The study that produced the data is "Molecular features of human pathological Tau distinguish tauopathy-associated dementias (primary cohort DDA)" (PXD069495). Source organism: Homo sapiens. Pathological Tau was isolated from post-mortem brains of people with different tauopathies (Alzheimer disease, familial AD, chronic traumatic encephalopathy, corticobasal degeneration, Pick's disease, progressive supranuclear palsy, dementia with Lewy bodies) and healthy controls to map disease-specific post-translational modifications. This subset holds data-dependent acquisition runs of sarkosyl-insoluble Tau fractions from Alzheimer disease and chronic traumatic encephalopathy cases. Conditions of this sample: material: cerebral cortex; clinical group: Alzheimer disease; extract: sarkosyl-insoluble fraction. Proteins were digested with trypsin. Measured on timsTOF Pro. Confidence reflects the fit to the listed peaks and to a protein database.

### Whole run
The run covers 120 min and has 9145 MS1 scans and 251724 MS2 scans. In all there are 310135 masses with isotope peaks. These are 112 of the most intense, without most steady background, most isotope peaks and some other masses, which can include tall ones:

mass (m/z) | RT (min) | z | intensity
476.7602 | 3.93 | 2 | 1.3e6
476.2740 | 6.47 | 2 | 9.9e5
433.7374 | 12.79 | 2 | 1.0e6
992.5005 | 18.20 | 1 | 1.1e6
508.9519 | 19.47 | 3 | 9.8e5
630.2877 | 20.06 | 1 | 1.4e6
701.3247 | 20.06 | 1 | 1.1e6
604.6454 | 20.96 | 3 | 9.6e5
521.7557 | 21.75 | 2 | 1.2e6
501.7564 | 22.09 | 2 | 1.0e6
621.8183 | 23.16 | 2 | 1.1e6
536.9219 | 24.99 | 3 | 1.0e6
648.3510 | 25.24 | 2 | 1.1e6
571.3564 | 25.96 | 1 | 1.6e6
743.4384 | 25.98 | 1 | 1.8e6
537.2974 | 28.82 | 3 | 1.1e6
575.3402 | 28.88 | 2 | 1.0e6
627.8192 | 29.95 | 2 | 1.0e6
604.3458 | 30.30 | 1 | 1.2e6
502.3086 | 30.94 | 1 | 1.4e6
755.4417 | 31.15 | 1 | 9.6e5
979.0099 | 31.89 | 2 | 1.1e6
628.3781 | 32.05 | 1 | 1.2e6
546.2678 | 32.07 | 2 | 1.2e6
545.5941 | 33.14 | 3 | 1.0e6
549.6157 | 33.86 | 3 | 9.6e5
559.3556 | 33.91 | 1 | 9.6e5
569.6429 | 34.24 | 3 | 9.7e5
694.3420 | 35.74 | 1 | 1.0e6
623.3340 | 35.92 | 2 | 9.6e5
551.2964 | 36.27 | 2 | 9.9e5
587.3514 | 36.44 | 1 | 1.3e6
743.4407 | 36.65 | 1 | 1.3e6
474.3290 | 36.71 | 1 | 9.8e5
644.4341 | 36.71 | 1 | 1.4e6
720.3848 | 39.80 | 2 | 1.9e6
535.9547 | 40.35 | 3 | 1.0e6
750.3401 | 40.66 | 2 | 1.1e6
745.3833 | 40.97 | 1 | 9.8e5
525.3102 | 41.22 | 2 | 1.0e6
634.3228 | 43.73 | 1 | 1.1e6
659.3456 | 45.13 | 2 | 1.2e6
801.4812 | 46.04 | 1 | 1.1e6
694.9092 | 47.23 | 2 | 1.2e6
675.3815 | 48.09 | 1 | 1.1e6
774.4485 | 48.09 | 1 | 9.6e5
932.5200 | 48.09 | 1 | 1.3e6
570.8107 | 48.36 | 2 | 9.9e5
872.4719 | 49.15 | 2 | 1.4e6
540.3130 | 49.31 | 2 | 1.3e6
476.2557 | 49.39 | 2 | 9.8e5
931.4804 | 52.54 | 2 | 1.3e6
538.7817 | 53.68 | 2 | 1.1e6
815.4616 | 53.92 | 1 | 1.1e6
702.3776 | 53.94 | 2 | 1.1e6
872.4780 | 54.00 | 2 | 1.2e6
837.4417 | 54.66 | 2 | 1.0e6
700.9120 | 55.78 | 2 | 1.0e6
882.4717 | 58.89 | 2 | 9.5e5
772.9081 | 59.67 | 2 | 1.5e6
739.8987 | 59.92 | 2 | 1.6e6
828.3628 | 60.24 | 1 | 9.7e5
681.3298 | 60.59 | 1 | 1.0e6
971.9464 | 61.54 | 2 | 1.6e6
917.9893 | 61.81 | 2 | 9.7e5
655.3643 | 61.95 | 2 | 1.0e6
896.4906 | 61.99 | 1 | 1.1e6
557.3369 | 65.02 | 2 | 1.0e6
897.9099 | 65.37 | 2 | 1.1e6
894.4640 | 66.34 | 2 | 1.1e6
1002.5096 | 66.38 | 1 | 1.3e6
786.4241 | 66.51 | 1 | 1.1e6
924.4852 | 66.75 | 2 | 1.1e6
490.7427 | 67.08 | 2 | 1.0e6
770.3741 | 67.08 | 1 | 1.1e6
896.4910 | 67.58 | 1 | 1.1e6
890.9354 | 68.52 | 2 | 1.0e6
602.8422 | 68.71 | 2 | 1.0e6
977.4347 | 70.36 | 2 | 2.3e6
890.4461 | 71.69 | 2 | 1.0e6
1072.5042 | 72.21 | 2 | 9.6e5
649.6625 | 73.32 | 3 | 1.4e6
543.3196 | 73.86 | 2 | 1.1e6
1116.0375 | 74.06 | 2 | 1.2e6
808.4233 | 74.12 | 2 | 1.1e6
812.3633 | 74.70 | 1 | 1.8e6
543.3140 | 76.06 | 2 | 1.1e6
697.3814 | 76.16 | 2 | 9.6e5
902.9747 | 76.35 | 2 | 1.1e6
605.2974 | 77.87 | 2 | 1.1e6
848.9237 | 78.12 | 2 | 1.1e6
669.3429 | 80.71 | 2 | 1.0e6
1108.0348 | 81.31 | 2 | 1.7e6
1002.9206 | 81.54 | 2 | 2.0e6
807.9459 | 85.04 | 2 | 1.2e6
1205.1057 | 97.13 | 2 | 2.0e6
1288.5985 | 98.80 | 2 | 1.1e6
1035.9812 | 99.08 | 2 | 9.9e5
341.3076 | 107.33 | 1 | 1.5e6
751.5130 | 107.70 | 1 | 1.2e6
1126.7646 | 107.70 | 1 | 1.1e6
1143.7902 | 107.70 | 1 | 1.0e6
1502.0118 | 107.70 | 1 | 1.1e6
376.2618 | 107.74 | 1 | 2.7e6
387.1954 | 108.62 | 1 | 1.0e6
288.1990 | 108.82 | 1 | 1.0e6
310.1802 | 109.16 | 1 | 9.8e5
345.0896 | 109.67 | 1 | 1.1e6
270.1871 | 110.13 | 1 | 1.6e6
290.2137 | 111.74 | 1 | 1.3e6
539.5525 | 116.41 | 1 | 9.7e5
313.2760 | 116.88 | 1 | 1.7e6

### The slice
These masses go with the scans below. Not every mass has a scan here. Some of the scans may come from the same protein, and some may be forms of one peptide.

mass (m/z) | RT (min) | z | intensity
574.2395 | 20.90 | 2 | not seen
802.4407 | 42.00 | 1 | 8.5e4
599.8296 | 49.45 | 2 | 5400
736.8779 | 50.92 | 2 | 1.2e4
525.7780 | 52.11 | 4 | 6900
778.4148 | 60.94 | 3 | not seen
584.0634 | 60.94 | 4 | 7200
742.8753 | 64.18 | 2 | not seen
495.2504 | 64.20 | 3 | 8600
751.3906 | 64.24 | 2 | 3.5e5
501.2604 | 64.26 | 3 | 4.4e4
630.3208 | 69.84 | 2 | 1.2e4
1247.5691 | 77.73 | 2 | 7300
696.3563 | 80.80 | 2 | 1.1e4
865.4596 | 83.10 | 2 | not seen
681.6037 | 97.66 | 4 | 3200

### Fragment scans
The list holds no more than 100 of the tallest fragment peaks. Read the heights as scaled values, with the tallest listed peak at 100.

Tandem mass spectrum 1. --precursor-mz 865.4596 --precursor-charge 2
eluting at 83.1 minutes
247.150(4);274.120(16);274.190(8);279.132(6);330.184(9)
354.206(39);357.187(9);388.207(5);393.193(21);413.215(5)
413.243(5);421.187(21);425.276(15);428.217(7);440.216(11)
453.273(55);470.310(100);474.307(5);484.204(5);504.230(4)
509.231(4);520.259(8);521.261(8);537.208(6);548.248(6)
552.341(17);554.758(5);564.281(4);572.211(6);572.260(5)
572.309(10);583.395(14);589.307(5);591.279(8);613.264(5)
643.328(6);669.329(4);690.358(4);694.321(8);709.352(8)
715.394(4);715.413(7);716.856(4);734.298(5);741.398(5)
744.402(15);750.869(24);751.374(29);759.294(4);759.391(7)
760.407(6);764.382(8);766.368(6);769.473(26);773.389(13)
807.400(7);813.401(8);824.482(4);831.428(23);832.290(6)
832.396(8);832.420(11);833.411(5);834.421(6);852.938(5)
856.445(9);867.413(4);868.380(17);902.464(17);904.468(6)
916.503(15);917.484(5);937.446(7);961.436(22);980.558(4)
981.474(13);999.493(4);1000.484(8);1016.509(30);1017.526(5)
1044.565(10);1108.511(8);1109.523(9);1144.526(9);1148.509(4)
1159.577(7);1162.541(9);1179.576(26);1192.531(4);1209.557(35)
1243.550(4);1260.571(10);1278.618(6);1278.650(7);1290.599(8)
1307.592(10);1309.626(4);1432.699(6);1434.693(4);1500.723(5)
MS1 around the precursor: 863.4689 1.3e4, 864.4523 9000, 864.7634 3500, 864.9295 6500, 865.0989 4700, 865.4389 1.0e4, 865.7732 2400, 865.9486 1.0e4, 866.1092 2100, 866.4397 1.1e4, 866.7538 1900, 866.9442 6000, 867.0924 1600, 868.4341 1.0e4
Explained peaks: y(2) (274.190); b(4) (413.243); y(4) (470.310); y(5) (583.395); y(12)^2 (716.856); y(13)-64^2 (741.398); y(13)-18^2 (764.382); y(6) (769.473); y(13)^2 (773.389); precursor-18^2 (856.445); y(7) (916.503); b(9) (961.436); y(8) (1044.565); y(9) (1159.577); b(11)-17 (1243.550); b(11) (1260.571); y(12) (1432.699)
Top candidate: AILDGTDQM(ox)WLPVVR, probability 99%

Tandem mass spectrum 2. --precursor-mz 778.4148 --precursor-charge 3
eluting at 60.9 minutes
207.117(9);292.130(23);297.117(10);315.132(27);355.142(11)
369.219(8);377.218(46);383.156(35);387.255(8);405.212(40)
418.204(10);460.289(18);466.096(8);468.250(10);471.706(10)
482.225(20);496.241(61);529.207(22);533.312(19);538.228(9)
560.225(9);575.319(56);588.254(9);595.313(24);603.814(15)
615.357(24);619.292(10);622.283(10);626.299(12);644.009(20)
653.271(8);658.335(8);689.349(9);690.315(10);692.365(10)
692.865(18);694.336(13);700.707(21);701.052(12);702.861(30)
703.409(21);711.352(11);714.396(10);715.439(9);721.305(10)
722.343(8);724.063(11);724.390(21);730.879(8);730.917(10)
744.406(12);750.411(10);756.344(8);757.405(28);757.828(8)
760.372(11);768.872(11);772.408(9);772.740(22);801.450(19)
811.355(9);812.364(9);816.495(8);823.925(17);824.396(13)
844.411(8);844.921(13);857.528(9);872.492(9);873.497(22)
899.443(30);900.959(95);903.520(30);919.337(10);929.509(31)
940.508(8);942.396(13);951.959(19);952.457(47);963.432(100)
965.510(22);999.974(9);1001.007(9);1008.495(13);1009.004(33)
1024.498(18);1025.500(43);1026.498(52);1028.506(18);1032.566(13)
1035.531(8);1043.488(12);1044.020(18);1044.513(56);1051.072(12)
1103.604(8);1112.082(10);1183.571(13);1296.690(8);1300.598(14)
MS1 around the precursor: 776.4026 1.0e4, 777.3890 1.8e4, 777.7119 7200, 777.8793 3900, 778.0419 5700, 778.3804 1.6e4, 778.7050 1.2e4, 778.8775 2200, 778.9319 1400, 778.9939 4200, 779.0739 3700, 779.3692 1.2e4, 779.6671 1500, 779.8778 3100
Explained peaks: b(3) (292.130); a(4) (377.218); b(4) (405.212); y(4) (460.289); b(5) (533.312); y(5) (575.319); int(PGELPT) (595.313); y(10)^2 (603.814); y(12)-17^2 (694.336); y(12)^2 (702.861); y(6) (703.409); y(13)-18^2 (750.411); precursor-18^3 (772.408); precursor-17^3 (772.740); y(7) (816.495); y(14)^2 (823.925); y(16)^2 (900.959); y(8) (903.520); b(9) (929.509); y(9) (1032.566); b(19)-18^2 (1035.531)
Top candidate: YAGLKPGELPTC(pam)ESLKDTIAR, probability 99%

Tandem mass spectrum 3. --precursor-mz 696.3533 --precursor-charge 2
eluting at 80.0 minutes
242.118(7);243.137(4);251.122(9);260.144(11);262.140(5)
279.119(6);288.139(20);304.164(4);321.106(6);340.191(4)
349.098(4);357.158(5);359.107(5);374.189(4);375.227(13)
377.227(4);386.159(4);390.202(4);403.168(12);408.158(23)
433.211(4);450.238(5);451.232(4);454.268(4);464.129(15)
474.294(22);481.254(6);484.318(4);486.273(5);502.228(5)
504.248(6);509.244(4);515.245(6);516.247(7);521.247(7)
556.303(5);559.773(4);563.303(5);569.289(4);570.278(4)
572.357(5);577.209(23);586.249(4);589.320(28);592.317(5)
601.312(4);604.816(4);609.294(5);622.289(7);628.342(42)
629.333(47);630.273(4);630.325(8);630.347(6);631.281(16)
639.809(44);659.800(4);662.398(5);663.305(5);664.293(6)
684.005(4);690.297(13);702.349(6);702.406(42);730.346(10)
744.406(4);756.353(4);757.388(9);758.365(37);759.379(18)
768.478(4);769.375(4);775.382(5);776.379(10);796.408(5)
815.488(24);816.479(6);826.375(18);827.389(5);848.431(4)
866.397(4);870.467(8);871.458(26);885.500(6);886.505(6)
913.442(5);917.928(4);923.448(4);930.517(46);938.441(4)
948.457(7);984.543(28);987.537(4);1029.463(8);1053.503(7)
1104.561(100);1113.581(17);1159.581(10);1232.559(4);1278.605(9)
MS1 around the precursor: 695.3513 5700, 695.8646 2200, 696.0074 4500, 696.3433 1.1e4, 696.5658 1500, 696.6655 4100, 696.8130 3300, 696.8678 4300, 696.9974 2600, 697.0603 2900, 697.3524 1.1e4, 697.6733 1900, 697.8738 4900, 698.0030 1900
Explained peaks: a(2) (260.144); y(2) (262.140); b(2) (288.139); y(3) (375.227); int(C(pam)DI) (403.168); int(C(pam)C(pam)D) (464.129); y(4) (474.294); int(C(pam)DIL) (516.247); b(4) (577.209); y(5) (589.320); y(10)^2 (639.809); b(5) (690.297); y(6) (702.406); y(7) (815.488); y(8) (930.517); y(9) (1104.561); y(10) (1278.605)
Top candidate: IC(pam)C(pam)DILDVLDK, probability 99%

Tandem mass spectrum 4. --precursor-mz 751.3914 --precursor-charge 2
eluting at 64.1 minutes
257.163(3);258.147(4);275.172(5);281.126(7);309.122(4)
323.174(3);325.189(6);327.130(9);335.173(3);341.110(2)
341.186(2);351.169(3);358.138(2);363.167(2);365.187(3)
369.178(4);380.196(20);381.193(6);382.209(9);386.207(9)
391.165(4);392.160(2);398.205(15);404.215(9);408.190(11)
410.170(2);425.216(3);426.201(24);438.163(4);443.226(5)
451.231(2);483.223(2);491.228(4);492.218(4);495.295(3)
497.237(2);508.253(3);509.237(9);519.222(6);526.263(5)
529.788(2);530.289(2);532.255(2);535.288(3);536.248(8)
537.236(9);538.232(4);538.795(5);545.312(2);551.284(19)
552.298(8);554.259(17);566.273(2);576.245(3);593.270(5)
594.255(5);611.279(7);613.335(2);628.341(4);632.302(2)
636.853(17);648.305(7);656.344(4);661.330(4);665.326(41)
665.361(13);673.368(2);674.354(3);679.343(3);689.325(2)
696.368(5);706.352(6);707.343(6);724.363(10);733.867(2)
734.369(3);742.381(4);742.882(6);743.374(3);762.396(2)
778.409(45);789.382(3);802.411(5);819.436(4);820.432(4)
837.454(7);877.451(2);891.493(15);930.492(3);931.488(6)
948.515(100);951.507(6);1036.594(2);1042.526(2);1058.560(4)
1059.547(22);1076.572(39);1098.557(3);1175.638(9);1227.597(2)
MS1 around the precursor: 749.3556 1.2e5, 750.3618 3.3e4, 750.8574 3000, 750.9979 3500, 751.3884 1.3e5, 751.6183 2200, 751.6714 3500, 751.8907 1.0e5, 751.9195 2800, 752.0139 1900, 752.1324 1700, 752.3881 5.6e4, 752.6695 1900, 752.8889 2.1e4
Explained peaks: y(2)-18 (257.163); y(2)-17 (258.147); y(2) (275.172); b(4)-18 (309.122); int(PVQ) (325.189); b(4) (327.130); int(DGPV) (369.178); int(GPVQ) (382.209); y(3)-18 (386.207); int(NFE) (391.165); a(5) (398.205); y(3) (404.215); b(5)-18 (408.190); b(5) (426.201); int(PVQGI) (495.295); int(NFEQ) (519.222); a(6) (526.263); y(9)-18^2 (529.788); y(9)-18^2+i (530.289); b(6)-18 (536.248); b(6)-17 (537.236); y(9)^2 (538.795); y(4) (551.284); b(6) (554.259); b(7)-18 (593.270); b(7)-17 (594.255); b(7) (611.279); y(11)-17^2 (628.341); y(11)^2 (636.853); y(5)-17 (648.305); y(5) (665.326); y(12)^2 (665.361); a(8) (696.368); b(8)-18 (706.352); b(8)-17 (707.343); b(8) (724.363); precursor-18^2 (742.381); precursor-17^2 (742.882); y(6) (778.409); b(9)-18 (819.436); b(9) (837.454); y(7) (891.493); y(8)-17 (931.488); y(8) (948.515); y(9)-18 (1058.560); y(9)-17 (1059.547); y(9) (1076.572); b(11) (1098.557); y(10) (1175.638); b(12) (1227.597)
Top candidate: GDGPVQGIINFEQK, probability 99%

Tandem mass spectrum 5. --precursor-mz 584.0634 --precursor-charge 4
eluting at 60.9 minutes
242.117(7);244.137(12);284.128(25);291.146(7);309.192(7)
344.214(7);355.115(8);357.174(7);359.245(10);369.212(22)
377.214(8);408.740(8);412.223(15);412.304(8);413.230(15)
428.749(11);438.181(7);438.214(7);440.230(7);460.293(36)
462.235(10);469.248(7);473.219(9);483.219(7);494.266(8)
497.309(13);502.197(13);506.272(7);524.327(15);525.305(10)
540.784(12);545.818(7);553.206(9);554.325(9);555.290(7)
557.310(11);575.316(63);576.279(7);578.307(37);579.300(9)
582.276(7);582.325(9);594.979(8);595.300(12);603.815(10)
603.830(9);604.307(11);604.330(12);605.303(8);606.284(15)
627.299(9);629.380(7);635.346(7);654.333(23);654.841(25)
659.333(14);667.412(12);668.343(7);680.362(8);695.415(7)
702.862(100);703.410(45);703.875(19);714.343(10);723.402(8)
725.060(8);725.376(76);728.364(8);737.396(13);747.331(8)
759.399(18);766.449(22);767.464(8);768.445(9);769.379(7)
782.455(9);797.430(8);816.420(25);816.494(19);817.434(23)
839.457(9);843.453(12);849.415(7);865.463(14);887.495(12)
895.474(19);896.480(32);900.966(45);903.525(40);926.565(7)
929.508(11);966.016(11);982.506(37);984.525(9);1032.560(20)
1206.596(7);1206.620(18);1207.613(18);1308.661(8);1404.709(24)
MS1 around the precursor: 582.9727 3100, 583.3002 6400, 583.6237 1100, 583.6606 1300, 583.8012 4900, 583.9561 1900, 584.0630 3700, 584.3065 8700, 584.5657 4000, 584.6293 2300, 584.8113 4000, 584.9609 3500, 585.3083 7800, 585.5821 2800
The same neutral mass as scan 2, in a different charge state and at about the same time. Recurring here: that scan's y(5), y(6), y(7), y(8), y(9), y(10)^2, y(12)^2 and y(16)^2.
Explained peaks: y(3) (359.245); int(KPGE) (412.223); y(4) (460.293); int(PTC(pam)E) (502.197); y(5)-18 (557.310); y(5) (575.316); y(10)-17^2 (595.300); y(10)^2 (603.815); y(11)^2 (654.333); y(11)^2+i (654.841); y(12)^2 (702.862); y(6) (703.410); y(13)^2 (759.399); b(8) (816.420); y(7) (816.494); y(16)^2 (900.966); y(8) (903.525); b(9) (929.508); y(9) (1032.560); y(10) (1206.620); y(10)+i (1207.613); y(12) (1404.709)
Top candidate: YAGLKPGELPTC(pam)ESLKDTIAR, probability 99%

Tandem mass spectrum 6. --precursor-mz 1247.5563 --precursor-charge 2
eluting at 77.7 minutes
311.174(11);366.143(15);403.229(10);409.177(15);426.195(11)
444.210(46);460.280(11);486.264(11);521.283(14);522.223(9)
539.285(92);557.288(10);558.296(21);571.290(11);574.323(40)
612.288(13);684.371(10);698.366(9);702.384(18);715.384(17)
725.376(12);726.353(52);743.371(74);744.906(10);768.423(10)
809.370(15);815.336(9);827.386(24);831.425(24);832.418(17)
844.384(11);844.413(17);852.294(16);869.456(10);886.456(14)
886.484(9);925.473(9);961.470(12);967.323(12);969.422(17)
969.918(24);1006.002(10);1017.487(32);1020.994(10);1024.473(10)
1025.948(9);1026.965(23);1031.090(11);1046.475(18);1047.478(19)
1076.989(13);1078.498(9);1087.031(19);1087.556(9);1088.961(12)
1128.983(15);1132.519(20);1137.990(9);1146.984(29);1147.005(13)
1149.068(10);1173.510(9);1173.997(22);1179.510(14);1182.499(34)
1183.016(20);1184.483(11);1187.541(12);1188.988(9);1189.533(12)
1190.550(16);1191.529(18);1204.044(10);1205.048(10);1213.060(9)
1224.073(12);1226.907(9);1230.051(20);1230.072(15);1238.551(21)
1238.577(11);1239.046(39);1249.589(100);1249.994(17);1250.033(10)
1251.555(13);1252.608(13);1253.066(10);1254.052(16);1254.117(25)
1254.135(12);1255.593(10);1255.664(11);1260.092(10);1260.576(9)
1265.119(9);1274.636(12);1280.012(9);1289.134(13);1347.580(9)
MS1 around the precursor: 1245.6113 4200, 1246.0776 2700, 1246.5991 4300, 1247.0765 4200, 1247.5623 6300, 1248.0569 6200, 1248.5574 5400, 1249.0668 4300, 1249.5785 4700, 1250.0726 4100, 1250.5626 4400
Explained peaks: b(4)-18 (426.195); b(4) (444.210); y(4) (460.280); b(5)-18 (539.285); b(5) (557.288); y(5) (574.323); y(6)-18 (684.371); y(6) (702.384); a(6) (715.384); b(6)-18 (725.376); b(6)-17 (726.353); b(6) (743.371); b(7)-17 (827.386); y(7) (831.425); b(7) (844.413); y(17)^2 (969.422); y(17)^2+i (969.918); y(9) (1017.487); y(18)^2 (1025.948); b(9) (1046.475); b(9)+i (1047.478); y(10) (1132.519); b(20)-17^2 (1137.990); b(21)-17^2 (1173.510); y(11) (1189.533); precursor-18^2 (1238.551); precursor-17^2 (1239.046)
Top candidate: DNLTLWTSDMQGDGEEQNKEAL, probability 99%

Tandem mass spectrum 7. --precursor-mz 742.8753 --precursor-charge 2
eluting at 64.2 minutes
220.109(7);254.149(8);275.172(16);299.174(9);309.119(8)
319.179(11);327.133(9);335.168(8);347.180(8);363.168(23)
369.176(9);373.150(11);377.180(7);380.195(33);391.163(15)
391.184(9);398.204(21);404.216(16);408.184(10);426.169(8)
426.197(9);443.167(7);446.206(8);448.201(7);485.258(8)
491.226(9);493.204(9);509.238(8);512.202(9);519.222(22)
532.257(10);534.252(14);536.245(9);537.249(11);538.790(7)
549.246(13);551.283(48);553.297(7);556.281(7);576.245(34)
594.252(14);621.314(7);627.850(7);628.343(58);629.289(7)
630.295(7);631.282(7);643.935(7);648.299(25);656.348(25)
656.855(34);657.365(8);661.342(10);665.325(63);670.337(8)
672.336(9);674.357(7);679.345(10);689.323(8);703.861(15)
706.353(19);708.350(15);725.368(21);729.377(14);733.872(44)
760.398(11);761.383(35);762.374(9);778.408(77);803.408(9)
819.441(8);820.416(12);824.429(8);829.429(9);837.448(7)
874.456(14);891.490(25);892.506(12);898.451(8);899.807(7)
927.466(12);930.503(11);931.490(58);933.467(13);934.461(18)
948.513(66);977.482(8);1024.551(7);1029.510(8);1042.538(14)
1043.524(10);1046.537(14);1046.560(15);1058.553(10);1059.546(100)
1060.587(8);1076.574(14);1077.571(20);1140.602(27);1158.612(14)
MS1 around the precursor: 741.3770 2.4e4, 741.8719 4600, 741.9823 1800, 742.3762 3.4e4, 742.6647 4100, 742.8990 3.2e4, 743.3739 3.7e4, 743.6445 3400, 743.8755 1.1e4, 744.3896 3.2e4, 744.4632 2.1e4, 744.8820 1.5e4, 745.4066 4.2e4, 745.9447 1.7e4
Explained peaks: int(GPV) (254.149); y(2) (275.172); b(4)-18 (309.119); b(4) (327.133); int(DGPV) (369.176); int(NFE-18) (373.150); int(NFE) (391.163); a(5) (398.204); y(3) (404.216); b(5)-18 (408.184); b(5) (426.197); b(6)-18 (519.222); y(4)-17 (534.252); y(4) (551.283); b(7)-18 (576.245); b(7) (594.252); y(11)^2 (628.343); y(5)-17 (648.299); y(12)^2 (656.855); y(5) (665.325); b(8)-18 (689.323); precursor-18^2 (733.872); y(6)-18 (760.398); y(6)-17 (761.383); y(6) (778.408); b(9) (820.416); y(7)-17 (874.456); y(7) (891.490); y(8)-18 (930.503); y(8)-17 (931.490); b(10) (934.461); y(8) (948.513); y(9) (1059.546); y(10)-18 (1140.602); y(10) (1158.612)
Top candidate: GDGPVQ(-nh3)GIINFEQK, probability 35%

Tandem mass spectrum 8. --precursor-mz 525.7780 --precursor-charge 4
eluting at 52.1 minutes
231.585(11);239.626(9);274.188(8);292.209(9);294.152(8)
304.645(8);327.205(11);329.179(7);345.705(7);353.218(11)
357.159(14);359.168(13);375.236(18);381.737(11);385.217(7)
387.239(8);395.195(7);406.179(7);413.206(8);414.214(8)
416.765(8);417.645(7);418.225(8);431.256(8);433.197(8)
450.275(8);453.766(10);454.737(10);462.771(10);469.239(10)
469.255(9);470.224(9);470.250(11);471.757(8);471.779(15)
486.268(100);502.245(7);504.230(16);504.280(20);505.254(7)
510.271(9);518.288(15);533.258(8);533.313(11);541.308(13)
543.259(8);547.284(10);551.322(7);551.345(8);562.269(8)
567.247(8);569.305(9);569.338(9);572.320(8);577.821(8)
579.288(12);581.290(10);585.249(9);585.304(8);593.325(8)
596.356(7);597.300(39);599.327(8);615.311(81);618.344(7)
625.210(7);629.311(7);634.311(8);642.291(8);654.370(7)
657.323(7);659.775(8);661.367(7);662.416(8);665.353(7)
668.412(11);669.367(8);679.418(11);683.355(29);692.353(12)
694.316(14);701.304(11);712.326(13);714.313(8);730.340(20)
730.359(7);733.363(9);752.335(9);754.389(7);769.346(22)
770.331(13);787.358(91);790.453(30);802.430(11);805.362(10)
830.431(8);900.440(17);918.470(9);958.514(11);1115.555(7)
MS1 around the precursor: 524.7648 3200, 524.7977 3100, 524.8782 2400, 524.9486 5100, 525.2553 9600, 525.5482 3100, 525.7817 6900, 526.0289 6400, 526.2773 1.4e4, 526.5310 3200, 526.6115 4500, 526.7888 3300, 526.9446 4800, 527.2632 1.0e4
Explained peaks: no ion series assigned
Top candidate: no peptide assigned

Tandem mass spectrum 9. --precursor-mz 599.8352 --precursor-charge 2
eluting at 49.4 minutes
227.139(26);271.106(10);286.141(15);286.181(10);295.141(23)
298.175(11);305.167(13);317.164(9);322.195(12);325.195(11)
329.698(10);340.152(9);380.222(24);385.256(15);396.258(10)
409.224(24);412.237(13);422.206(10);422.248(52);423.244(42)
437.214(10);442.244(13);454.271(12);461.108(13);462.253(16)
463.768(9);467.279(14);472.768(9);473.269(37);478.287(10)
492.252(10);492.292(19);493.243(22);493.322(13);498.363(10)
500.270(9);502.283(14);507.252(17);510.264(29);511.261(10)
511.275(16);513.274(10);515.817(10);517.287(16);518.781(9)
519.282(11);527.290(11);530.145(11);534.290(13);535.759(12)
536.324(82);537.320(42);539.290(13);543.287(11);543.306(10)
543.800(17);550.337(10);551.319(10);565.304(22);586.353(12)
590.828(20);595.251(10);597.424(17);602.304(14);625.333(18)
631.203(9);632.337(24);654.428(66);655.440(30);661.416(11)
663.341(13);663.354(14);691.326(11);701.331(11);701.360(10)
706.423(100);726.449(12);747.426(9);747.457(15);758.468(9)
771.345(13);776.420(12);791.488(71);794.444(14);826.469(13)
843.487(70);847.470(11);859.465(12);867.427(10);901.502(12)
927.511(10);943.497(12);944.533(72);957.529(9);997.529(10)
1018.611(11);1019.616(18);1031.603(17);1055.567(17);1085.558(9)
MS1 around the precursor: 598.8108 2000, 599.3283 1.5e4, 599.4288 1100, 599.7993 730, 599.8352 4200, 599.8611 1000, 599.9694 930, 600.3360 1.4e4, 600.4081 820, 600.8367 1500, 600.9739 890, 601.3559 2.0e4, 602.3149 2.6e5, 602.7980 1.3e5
Explained peaks: no ion series assigned
Top candidate: none found

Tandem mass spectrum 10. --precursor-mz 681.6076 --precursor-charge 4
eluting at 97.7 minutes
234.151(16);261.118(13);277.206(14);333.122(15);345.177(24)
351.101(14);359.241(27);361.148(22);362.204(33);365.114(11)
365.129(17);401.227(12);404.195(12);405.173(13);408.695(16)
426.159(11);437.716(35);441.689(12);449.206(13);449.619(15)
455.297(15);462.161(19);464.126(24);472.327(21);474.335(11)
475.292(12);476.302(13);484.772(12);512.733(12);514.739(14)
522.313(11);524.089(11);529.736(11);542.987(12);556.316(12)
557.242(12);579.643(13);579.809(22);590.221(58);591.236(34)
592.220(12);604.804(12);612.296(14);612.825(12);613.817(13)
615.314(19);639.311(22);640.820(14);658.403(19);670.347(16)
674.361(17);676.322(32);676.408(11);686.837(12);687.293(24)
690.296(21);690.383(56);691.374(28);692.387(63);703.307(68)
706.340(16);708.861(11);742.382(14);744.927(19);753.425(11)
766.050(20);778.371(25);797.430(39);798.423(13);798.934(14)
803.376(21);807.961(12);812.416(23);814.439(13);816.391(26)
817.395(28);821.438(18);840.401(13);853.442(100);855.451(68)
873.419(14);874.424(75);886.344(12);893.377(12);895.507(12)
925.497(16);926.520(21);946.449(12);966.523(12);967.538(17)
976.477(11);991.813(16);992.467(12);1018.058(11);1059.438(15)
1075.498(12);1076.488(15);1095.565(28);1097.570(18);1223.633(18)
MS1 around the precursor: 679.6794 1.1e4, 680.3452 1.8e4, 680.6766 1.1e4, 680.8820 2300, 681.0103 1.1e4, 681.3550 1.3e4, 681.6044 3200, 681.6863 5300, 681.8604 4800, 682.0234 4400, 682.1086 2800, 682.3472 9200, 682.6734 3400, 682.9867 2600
Explained peaks: y(3)-18 (345.177); b(3) (401.227); y(9)^2 (437.716); b(14)^3 (579.643); y(13)-18^2 (674.361); b(5) (690.296); y(7) (706.340); y(15)^2 (797.430); b(6) (803.376); b(13)^2 (812.416); y(9) (874.424); b(15)^2 (925.497)
Top candidate: LIC(pam)C(pam)DILDVLDKHLIPAANTGESK, probability 90%
Probable second peptide in the scan: NM(ox)AEQIIQEIYSQIQSK, charge 3, m/z 680.34; its peaks: b(3) (333.122); y(3) (362.204); b(4) (462.161); b(5) (590.221); b(6) (703.307); b(7) (816.391); y(7) (853.442); y(8) (966.523); y(9) (1095.565); y(10) (1223.633)

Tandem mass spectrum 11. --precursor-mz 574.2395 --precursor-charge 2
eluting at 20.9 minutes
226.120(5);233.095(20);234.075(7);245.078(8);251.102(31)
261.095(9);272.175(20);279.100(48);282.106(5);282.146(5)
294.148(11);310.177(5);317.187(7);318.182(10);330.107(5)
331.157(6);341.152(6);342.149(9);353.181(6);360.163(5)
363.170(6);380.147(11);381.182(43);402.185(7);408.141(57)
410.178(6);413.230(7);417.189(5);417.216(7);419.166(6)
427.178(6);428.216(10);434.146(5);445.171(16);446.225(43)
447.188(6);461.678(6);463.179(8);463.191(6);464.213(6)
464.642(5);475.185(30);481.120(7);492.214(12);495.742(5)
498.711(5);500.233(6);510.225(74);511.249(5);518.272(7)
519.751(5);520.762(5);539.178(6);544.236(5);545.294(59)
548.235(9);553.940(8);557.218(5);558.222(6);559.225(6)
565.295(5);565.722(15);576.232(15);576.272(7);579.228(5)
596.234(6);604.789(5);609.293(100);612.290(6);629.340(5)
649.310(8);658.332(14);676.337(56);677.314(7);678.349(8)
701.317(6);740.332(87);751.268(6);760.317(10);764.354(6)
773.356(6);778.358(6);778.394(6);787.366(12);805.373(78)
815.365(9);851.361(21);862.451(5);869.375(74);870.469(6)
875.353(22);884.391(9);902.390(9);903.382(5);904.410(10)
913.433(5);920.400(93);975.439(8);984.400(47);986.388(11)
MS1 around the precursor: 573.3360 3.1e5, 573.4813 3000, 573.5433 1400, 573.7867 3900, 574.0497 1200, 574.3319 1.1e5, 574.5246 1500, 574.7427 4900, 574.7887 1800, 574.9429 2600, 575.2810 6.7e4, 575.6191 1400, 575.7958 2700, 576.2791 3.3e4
Explained peaks: int(DE) (245.078); a(2) (251.102); b(2) (279.100); y(2) (294.148); y(3)-18 (363.170); a(3) (380.147); y(3) (381.182); b(3) (408.141); y(4)-64 (446.225); int(MVES) (447.188); int(DEMV) (475.185); y(4)-18 (492.214); y(4) (510.225); b(4) (539.178); y(5)-64 (545.294); precursor-17^2 (565.722); y(5) (609.293); y(6)-64 (676.337); y(6) (740.332); y(7)-64 (805.373); y(7)-18 (851.361); y(7) (869.375); y(8)-64 (920.400); y(8) (984.400)
Top candidate: YDEMVESM(ox)K, probability 99%

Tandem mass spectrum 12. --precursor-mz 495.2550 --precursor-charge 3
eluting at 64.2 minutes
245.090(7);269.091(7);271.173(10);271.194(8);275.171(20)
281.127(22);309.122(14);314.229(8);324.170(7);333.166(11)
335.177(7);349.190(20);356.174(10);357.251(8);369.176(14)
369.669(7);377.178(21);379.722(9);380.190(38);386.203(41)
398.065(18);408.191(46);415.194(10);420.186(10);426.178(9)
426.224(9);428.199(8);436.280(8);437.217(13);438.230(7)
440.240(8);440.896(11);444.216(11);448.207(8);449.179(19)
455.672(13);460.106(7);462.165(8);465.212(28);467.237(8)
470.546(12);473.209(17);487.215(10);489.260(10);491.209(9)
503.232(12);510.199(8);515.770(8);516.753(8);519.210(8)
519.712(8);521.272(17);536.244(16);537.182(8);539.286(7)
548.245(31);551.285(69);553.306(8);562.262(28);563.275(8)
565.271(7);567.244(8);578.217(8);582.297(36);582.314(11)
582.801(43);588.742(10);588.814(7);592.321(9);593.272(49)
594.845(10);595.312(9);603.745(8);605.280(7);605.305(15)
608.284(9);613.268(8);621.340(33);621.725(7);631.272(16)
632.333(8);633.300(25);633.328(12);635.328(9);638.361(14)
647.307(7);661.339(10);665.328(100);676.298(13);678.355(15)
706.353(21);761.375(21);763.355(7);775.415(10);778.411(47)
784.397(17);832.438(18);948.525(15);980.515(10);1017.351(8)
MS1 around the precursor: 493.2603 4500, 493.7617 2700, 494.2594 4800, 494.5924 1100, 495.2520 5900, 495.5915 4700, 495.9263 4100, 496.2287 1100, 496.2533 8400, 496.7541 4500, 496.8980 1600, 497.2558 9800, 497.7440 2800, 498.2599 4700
Relative to scan 4, this peptide measures about 18.03 Da lighter. The peaks in common include scan 4's y(2), y(4), y(5), y(6) and y(8). Shifted by that mass: that scan's b(6) to 536.244, b(8) to 706.353.
Explained peaks: y(2) (275.171); a(4) (281.127); b(4) (309.122); y(5)^2 (333.166); y(3)-18 (386.203); b(5) (408.191); precursor-18^3 (489.260); b(6)-17 (519.210); b(6) (536.244); y(4) (551.285); a(7) (565.271); b(7) (593.272); y(5)-18 (647.307); y(5) (665.328); a(8) (678.355); b(8) (706.353); y(6)-17 (761.375); y(6) (778.411); y(8) (948.525)
Top candidate: GD(-h2o)GPVQGIINFEQK, probability 80%

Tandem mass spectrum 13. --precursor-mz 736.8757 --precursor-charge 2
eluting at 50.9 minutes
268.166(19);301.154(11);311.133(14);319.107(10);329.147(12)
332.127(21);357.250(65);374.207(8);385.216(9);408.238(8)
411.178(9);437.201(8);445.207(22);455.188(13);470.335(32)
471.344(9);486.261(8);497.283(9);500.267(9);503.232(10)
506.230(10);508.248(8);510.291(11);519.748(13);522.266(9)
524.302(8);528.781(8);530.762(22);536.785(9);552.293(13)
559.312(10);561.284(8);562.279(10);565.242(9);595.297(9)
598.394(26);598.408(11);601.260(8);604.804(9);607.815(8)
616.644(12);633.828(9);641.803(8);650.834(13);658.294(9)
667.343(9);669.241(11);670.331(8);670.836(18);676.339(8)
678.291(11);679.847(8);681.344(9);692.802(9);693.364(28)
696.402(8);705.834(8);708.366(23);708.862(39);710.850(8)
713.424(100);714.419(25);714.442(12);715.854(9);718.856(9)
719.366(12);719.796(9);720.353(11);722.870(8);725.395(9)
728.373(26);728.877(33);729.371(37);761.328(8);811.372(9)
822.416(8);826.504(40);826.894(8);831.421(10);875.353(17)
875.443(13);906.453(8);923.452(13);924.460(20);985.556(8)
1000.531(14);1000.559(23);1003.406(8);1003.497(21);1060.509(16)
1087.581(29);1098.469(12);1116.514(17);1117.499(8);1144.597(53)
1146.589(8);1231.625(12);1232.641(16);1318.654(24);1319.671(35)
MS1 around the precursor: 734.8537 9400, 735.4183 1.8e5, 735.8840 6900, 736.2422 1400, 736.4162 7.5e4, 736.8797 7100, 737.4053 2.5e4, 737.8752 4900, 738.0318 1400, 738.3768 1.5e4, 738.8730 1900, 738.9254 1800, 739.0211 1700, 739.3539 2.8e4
Explained peaks: b(4)-18 (311.133); int(GSC(pam)) (319.107); b(4) (329.147); y(3) (357.250); b(6)-18 (455.188); y(4) (470.335); y(5) (598.394); y(11)-17^2 (607.815); y(12)-18^2 (650.834); y(6)-17 (696.402); y(13)^2 (708.366); y(13)^2+i (708.862); y(6) (713.424); precursor-17^2 (728.373); precursor-17^2+i (728.877); y(7) (826.504); b(9) (875.353); y(8) (1000.559); b(10) (1003.406); y(9) (1087.581); b(11)-18 (1098.469); b(11) (1116.514); y(10) (1144.597); y(11) (1231.625); y(12) (1318.654)
Top candidate: GPSSGSC(pam)IDQLPIK, probability 99%

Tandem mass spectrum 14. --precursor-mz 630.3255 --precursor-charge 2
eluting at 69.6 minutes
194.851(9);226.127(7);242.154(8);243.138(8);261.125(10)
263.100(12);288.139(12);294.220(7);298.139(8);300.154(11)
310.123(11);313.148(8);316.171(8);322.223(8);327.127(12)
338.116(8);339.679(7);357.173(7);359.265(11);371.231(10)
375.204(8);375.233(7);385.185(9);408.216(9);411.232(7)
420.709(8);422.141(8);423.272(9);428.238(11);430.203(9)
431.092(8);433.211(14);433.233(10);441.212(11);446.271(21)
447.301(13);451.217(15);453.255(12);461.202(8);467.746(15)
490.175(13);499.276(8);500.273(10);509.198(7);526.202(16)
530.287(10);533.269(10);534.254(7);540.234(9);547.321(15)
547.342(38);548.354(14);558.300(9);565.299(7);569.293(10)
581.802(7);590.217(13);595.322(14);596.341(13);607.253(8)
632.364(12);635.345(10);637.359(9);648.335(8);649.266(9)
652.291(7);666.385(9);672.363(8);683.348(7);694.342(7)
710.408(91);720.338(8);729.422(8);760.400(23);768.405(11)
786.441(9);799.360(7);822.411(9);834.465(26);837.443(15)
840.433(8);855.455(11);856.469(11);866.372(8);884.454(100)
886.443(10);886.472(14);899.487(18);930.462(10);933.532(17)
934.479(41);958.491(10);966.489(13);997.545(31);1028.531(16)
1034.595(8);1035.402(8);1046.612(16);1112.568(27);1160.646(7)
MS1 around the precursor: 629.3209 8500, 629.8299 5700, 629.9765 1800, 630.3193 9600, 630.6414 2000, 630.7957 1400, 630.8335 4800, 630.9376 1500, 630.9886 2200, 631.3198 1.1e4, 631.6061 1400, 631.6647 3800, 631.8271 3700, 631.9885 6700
Explained peaks: b(2) (263.100); y(3) (359.265); int(YTSV) (451.217); y(8)^2 (499.276); y(5) (547.342); y(6) (710.408); y(7) (884.454); y(8) (997.545); y(9) (1112.568)
Top candidate: FDIC(pam)YTSVLK, probability 99%

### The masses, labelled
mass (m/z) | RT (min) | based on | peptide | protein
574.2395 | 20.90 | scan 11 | YDEMVESM(ox)K | YWHAE
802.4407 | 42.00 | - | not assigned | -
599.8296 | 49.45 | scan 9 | not assigned | -
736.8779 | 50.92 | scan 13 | GPSSGSC(pam)IDQLPIK | SYT11
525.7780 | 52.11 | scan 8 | not assigned | -
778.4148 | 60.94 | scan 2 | YAGLKPGELPTC(pam)ESLKDTIAR | PGAM2
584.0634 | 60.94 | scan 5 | YAGLKPGELPTC(pam)ESLKDTIAR | PGAM2
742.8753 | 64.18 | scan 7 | GDGPVQ(-nh3)GIINFEQK (only a guess) | SOD1, if the peptide is right
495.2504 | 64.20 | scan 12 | GD(-h2o)GPVQGIINFEQK (uncertain) | SOD1, if the peptide is right
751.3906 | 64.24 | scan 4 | GDGPVQGIINFEQK | SOD1
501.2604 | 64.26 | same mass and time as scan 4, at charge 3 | GDGPVQGIINFEQK | SOD1
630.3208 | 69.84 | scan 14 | FDIC(pam)YTSVLK | PGAM2
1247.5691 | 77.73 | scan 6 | DNLTLWTSDMQGDGEEQNKEAL | YWHAE
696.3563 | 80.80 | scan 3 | IC(pam)C(pam)DILDVLDK | YWHAE
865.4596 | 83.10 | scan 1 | AILDGTDQM(ox)WLPVVR | PGAM2
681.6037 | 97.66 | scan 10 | LIC(pam)C(pam)DILDVLDKHLIPAANTGESK | YWHAE

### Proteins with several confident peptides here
- Scans 1, 2, 5 and 14: 3 peptides of Phosphoglycerate mutase 2 (PGAM2, P15259). These scans cover residues 52-61, 69-83 and 142-162 of its 253 residues.
- Scans 3, 6, 10 and 11: 4 peptides of 14-3-3 protein epsilon (YWHAE, P62258). These scans cover residues 20-28, 95-118 and 226-247 of its 255 residues.